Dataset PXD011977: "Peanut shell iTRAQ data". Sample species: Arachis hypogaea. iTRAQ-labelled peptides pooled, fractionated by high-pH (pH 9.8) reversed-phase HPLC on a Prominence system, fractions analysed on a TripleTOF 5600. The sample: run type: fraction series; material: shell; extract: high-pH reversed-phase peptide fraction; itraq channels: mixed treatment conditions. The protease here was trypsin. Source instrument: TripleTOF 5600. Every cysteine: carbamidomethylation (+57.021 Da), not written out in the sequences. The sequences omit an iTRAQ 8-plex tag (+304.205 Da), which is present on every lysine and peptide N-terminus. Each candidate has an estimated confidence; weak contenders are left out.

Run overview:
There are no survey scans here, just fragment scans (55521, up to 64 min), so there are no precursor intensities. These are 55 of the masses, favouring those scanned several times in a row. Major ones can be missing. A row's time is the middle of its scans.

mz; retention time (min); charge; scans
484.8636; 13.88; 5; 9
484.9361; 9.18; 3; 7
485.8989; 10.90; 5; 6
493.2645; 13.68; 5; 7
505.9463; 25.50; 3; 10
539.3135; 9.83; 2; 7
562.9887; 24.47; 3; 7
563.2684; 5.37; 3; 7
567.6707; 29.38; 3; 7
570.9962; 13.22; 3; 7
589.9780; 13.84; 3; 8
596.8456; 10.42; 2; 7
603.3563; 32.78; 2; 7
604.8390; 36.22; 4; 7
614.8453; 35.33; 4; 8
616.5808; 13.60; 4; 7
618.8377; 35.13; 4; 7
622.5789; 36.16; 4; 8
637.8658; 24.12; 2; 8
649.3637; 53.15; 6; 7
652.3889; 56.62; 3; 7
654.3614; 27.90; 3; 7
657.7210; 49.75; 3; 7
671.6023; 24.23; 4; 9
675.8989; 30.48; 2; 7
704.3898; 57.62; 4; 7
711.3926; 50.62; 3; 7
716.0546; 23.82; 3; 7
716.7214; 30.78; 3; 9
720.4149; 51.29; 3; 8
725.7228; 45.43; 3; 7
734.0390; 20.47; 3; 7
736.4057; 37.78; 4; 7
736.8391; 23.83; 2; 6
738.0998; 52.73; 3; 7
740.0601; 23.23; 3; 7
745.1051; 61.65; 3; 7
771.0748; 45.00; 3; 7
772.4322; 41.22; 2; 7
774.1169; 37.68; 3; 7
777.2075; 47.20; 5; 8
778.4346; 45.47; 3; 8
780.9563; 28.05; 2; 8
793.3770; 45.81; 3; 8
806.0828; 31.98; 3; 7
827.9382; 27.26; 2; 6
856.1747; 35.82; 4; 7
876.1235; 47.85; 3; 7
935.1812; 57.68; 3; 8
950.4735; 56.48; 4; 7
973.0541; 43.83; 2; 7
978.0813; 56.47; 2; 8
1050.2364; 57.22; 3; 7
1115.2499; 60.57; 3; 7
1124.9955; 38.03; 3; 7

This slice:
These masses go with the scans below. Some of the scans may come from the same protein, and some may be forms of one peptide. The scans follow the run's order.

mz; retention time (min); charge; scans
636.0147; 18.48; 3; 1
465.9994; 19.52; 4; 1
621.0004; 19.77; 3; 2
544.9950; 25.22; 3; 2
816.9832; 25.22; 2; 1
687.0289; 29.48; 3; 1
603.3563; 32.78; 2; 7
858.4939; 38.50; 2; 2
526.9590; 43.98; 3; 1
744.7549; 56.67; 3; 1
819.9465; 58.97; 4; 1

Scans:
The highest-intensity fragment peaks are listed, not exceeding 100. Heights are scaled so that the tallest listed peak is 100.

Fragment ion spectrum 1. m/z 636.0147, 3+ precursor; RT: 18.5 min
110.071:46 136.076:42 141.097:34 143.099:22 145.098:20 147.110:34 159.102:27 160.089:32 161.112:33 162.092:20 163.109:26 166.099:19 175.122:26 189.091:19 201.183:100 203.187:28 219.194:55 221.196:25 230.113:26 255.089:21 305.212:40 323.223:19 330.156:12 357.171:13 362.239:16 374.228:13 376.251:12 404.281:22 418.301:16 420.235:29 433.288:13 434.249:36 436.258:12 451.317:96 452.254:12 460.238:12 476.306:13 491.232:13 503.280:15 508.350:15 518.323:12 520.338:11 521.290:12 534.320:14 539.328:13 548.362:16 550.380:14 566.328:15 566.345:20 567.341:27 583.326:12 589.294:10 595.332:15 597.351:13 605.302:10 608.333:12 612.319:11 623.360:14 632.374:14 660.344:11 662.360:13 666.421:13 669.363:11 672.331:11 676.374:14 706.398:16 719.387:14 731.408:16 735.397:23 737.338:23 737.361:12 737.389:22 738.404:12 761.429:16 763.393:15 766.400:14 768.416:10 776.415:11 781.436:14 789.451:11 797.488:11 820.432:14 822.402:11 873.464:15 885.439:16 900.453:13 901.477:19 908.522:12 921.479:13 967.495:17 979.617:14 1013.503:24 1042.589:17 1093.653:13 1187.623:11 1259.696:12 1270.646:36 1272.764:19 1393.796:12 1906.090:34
Peak labels: -
Top hit: none found

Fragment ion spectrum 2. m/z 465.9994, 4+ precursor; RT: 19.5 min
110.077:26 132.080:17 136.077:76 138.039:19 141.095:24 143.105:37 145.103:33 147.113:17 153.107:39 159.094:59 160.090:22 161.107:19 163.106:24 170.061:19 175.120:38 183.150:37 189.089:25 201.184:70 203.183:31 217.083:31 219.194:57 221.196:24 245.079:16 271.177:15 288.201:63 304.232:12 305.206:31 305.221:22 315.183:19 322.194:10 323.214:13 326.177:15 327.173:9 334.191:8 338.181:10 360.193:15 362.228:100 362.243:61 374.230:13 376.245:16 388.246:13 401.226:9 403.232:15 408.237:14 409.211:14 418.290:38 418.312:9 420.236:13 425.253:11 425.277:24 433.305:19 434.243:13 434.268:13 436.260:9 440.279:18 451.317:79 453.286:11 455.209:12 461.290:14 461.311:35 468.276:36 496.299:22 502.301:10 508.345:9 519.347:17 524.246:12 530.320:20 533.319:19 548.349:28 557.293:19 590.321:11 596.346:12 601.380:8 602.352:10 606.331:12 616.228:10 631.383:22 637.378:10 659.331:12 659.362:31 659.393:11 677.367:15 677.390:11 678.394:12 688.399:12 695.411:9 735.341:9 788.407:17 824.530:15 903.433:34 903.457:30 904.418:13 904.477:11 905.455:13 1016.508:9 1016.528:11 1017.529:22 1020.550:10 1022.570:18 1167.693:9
Peak labels: 136.077: imm(Y), 175.120: y1, 271.177: y2-NH3, 288.201: y2, 362.228: b1, 408.237: y3-NH3, 433.305: a2, 461.311: b2, 496.299: y4, 530.320: b3-H2O, 557.293: y9 2+, 659.362: y5, 677.367: b4, 788.407: y6, 903.433: y7, 1016.508: y8
Top hit: GVSEAPLDEYAHLR
Assignment confidence: confident
Source protein: Uncharacterized protein (Ahy_B01g052732, A0A445AQ93)

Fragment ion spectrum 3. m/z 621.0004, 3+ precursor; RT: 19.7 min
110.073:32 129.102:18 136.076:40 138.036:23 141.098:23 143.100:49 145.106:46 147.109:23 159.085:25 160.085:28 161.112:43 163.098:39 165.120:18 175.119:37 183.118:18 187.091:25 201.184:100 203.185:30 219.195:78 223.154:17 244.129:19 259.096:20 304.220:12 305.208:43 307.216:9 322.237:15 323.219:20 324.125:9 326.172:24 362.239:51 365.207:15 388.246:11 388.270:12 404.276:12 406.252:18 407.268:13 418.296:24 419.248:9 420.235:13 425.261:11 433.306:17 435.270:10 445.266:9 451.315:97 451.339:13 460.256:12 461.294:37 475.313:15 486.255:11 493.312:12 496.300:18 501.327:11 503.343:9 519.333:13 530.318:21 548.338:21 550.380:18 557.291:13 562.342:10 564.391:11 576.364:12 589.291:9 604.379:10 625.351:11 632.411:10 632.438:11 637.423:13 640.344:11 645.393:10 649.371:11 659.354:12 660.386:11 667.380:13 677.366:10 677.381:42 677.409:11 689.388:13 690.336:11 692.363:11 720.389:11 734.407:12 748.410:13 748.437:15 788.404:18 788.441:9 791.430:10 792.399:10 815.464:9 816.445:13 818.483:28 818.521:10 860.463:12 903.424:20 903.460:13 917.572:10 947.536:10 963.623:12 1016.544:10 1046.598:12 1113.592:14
The same neutral mass as scan 2, in a different charge state and at about the same time. The peaks in common include that scan's b4, y1, y4, y5, y6, y7 and y9 2+.
Peak labels: 110.073: imm(H), 136.076: imm(Y), 175.119: y1, 326.172: internal PLD, 362.239: b1, 425.261: y3, 433.306: a2, 461.294: b2, 496.300: y4, 530.318: b3-H2O, 548.338: b3, 557.291: y9 2+, 659.354: y5, 677.381: b4, 748.410: b5, 788.404: y6, 903.424: y7
Top hit: GVSEAPLDEYAHLR
Assignment confidence: confident
Source protein: Uncharacterized protein (Ahy_B01g052732, A0A445AQ93)

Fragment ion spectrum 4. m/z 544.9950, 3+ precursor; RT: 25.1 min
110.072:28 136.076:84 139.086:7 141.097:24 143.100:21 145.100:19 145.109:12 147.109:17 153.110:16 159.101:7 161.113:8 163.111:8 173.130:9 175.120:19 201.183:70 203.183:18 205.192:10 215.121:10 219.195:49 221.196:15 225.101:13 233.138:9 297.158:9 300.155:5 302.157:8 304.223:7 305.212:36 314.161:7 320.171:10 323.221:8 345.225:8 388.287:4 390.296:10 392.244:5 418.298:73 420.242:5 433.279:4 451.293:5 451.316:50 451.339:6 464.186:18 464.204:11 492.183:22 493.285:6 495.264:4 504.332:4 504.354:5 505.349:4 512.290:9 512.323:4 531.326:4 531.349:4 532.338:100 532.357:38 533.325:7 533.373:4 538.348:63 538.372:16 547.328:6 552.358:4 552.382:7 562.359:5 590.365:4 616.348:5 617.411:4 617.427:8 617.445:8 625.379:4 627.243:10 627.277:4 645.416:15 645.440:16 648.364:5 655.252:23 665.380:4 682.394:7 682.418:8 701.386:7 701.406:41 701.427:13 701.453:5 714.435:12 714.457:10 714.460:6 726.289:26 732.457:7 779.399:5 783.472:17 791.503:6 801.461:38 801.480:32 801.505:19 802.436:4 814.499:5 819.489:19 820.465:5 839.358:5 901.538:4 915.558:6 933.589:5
Peak labels: 136.076: imm(Y), 305.212: whole tag, 390.296: a1, 418.298: b1, 451.316: y1, 504.354: a2, 532.338: b2, 538.348: y2, 617.427: a3, 645.416: b3, 701.406: y3, 714.435: b4-H2O, 732.457: b4, 801.480: b5-H2O, 814.499: y4, 819.489: b5, 901.538: y5, 915.558: b6-NH3
Top hit: LNLSSIYSK
Assignment confidence: confident
Source protein: DUF7903 domain-containing protein (Ahy_B01g051671, A0A445AMH8)

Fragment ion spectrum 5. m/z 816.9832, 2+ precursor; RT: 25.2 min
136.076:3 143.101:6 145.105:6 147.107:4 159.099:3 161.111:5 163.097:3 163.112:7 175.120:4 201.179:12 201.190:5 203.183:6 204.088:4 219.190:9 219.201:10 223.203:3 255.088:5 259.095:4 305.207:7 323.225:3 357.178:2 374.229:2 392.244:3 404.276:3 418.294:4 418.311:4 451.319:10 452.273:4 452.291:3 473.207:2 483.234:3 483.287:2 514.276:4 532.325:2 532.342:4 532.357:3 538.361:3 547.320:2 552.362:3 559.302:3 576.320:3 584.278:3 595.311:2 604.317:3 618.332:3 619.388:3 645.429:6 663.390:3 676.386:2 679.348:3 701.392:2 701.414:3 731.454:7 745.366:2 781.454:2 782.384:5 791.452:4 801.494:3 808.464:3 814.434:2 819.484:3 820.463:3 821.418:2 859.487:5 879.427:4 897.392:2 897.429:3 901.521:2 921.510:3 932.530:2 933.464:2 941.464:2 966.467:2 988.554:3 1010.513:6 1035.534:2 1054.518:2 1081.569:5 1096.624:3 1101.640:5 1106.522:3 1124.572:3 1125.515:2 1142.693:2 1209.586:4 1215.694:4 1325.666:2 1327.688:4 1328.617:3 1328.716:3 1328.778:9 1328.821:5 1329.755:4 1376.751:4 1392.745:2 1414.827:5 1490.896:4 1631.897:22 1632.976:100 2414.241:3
Same neutral mass as scan 4, in a different charge state and at about the same time. The peaks in common include scan 4's b1, b2, b3, b5, y1, y2, y3 and y5.
Peak labels: 136.076: imm(Y), 418.294: b1, 451.319: y1, 532.342: b2, 538.361: y2, 645.429: b3, 701.414: y3, 808.464: precursor-NH3 2+, 819.484: b5, 901.521: y5, 988.554: y6, 1101.640: y7, 1215.694: y8, 1632.976: precursor
Top hit: LNLSSIYSK
Assignment confidence: probable
Source protein: DUF7903 domain-containing protein (Ahy_B01g051671, A0A445AMH8)

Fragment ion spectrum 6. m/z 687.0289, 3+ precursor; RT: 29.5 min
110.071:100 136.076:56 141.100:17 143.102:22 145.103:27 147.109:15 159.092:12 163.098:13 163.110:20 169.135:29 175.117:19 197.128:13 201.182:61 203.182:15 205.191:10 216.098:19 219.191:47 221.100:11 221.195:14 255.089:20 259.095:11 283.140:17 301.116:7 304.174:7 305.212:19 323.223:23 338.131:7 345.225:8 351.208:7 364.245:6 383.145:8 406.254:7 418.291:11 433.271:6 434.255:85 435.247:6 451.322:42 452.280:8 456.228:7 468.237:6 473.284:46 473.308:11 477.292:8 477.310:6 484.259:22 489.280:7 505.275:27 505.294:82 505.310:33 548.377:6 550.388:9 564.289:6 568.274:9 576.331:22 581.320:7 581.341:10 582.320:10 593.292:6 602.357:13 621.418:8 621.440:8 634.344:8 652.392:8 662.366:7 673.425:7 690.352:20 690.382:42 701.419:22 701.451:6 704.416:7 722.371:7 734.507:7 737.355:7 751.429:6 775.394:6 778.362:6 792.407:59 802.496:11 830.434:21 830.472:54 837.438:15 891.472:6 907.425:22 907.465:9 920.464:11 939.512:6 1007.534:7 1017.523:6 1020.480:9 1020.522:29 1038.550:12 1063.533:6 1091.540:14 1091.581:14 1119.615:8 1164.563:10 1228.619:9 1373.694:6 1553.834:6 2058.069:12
Peak labels: 110.071: imm(H), 175.117: y1, 301.116: internal DQG, 305.212: whole tag, 345.225: y3, 406.254: a1, 434.255: b1, 473.284: y4, 477.292: a2, 484.259: b6 2+, 505.294: b2, 576.331: b8 2+, 673.425: a4, 701.419: b4, 792.407: y7, 830.472: b5, 907.425: y8, 1020.522: y9, 1038.550: b7, 1091.540: y10, 1228.619: y11, 2058.069: precursor
Top hit: EAPVEHALDGFDQGLR as its M+1 isotope
Assignment confidence: confident
Source protein: Uncharacterized protein (Ahy_B01g052732, A0A445AQ93)

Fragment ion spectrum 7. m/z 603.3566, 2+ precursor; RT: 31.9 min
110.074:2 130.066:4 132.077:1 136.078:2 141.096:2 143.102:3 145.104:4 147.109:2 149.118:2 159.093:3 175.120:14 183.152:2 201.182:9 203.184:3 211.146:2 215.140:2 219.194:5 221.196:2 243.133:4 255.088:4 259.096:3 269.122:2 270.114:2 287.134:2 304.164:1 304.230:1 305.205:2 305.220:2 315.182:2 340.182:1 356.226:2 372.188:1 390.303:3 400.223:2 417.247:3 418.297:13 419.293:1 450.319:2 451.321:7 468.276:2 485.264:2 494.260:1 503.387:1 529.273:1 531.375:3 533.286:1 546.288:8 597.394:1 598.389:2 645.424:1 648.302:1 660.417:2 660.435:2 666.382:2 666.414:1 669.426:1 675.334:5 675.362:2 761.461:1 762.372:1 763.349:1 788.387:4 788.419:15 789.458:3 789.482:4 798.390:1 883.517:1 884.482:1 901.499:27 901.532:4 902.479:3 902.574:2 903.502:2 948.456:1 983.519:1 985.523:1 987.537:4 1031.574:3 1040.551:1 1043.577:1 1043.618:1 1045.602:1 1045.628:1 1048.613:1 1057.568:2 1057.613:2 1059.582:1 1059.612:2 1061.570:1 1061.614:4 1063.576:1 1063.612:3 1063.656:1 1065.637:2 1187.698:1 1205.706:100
Peak labels: 175.120: y1, 287.134: y2-NH3, 304.164: y2, 390.303: a1, 400.223: y3-NH3, 417.247: y3, 418.297: b1, 485.264: internal LEEL, 503.387: a2, 531.375: b2, 546.288: y4, 660.417: b3, 675.334: y5, 788.419: y6, 789.458: b4, 1031.574: b6, 1205.706: precursor
Top hit: LLEELER
Assignment confidence: likely

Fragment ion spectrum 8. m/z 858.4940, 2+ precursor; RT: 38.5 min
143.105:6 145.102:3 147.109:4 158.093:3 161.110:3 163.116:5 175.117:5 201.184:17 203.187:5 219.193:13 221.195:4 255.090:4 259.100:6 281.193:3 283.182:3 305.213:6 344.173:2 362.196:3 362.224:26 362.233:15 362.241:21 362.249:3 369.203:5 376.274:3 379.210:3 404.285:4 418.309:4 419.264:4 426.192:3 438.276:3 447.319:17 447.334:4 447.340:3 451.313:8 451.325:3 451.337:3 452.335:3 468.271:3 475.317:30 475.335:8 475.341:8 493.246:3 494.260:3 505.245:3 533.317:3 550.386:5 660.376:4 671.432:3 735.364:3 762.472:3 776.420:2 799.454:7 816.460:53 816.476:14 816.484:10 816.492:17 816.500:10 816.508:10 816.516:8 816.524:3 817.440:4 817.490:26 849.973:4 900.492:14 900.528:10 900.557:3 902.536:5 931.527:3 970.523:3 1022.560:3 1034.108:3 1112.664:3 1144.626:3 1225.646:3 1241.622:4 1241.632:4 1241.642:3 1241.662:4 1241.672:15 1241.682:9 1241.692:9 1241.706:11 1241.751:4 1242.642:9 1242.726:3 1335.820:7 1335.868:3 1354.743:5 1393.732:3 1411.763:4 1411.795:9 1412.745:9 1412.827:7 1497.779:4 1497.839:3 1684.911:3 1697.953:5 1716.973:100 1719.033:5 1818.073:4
Peak labels: 158.093: y1-NH3, 175.117: y1, 305.213: whole tag, 362.233: b1, 379.210: y3, 447.319: a2, 475.317: b2, 493.246: y4, 671.432: b4, 799.454: y7-NH3, 816.476: y7, 849.973: precursor-NH3 2+, 900.492: b6, 1144.626: y10, 1241.662: y11, 1354.743: y12
Top hit: GLPVNDPLLNFGR
Assignment confidence: confident
Source protein: Uncharacterized protein (Ahy_B01g052732, A0A445AQ93)

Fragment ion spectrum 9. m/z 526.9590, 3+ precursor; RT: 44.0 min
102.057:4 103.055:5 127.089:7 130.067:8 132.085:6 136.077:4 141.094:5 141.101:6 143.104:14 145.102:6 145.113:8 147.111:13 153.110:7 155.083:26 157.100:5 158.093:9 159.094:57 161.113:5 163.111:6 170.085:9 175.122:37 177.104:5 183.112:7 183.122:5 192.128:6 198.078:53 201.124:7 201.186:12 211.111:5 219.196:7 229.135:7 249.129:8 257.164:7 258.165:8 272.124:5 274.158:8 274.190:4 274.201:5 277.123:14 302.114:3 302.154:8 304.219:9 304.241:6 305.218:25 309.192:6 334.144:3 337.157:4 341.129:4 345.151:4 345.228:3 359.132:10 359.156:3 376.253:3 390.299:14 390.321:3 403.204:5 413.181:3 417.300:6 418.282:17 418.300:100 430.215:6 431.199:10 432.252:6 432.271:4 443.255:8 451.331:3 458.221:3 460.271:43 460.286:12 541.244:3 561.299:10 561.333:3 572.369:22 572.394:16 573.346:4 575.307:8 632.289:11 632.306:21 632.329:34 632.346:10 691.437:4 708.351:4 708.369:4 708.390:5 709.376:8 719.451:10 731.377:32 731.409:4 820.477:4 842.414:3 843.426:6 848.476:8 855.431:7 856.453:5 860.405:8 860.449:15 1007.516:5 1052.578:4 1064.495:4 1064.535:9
Peak labels: 102.057: imm(E), 158.093: y1-NH3, 159.094: imm(W), 175.122: y1, 257.164: y2-NH3, 272.124: internal VGD, 274.190: y2, 302.154: internal PGF, 334.144: internal GFE, 390.299: a1, 418.300: b1, 431.199: internal PGFE, 460.271: y3, 572.369: b3, 575.307: y4, 632.306: y5, 719.451: b4, 731.377: y6, 842.414: y7-H2O, 848.476: b5, 860.449: y7, 1007.516: y8, 1064.535: y9
Top hit: LPGFEVGDWVR
Assignment confidence: confident
Source protein: RING-type E3 ubiquitin transferase (Ahy_A10g047014, A0A445B1C0)

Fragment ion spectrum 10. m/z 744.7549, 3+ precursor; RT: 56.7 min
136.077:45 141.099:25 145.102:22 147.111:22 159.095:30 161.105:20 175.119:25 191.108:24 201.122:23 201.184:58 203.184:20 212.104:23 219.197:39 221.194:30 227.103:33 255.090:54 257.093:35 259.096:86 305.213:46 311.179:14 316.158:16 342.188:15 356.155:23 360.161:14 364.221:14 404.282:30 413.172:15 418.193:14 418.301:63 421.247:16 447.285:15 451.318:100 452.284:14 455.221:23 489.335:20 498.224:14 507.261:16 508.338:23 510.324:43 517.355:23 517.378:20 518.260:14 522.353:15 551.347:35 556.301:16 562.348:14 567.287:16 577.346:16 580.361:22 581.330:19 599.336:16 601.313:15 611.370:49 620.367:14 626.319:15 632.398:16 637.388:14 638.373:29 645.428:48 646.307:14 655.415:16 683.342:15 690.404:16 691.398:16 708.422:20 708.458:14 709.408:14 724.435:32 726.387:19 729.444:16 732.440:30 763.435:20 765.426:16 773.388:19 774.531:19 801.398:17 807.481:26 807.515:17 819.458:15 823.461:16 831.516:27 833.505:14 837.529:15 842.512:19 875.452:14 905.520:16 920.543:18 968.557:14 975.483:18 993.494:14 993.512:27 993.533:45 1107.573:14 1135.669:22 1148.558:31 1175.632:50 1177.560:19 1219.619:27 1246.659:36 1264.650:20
Peak labels: 136.077: imm(Y), 305.213: whole tag, 451.318: y1, 452.284: b1, 551.347: b2, 562.348: y2-H2O, 580.361: y2, 620.367: b3-H2O, 637.388: y3, 638.373: b3, 724.435: y7 2+
Top hit: FVSM[+15.9949]YSQKGEK
Assignment confidence: likely
Source protein: PPM-type phosphatase domain-containing protein (Ahy_A02g006515, A0A445EA64), if the peptide is right

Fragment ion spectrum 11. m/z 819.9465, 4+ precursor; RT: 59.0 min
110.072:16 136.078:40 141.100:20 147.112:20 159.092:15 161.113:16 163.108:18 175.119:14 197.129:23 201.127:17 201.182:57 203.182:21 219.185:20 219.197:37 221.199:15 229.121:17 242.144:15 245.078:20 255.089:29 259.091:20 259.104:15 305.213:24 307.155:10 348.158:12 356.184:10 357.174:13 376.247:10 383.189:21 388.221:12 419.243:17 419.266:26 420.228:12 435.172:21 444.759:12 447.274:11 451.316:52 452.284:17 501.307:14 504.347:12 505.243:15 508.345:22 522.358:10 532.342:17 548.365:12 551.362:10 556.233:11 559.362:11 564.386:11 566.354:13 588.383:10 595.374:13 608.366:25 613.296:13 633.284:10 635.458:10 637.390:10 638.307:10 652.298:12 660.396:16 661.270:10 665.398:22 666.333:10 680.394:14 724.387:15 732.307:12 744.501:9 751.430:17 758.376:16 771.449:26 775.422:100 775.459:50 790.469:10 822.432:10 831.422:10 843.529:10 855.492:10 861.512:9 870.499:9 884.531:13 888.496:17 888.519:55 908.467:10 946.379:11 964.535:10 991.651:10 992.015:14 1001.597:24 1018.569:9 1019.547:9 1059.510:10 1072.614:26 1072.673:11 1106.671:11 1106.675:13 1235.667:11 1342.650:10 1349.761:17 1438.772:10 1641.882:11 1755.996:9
Peak labels: 110.072: imm(H), 136.078: imm(Y), 305.213: whole tag, 451.316: y1, 452.284: b1, 508.345: y2, 551.362: b2, 595.374: y3, 608.366: b3, 771.449: b4, 884.531: b5, 1106.671: y8, 1641.882: b12
Top hit: FVGYLEEEAVISYTQHLDAIVSGK
Assignment confidence: probable
Source protein: Ubiquinol oxidase (Ahy_A03g010568, A0A445DMQ3)

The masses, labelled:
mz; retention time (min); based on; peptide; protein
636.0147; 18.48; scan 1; not assigned; -
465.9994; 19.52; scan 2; GVSEAPLDEYAHLR; Uncharacterized protein (A0A445AQ93)
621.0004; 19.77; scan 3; GVSEAPLDEYAHLR; Uncharacterized protein (A0A445AQ93)
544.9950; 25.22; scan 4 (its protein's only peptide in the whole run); LNLSSIYSK; DUF7903 domain-containing protein (A0A445AMH8) (rests on one peptide)
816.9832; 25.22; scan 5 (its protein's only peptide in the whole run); LNLSSIYSK; DUF7903 domain-containing protein (A0A445AMH8) (rests on one peptide)
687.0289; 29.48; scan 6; EAPVEHALDGFDQGLR as its M+1 isotope; Uncharacterized protein (A0A445AQ93)
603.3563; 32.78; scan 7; LLEELER (uncertain); -
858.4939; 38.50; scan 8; GLPVNDPLLNFGR; Uncharacterized protein (A0A445AQ93)
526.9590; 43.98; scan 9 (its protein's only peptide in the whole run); LPGFEVGDWVR; RING-type E3 ubiquitin transferase (A0A445B1C0) (rests on one peptide)
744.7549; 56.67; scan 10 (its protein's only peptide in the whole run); FVSM[+15.9949]YSQKGEK (uncertain); PPM-type phosphatase domain-containing protein (A0A445EA64), if the peptide is right (rests on one peptide)
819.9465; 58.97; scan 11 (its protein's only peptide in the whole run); FVGYLEEEAVISYTQHLDAIVSGK; Ubiquinol oxidase (A0A445DMQ3) (rests on one peptide)

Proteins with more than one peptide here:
- Scans 2, 3, 6 and 8: 3 peptides of Uncharacterized protein (Ahy_B01g052732, A0A445AQ93). These scans cover residues 127-142, 481-493 and 803-816 of its 2425 residues.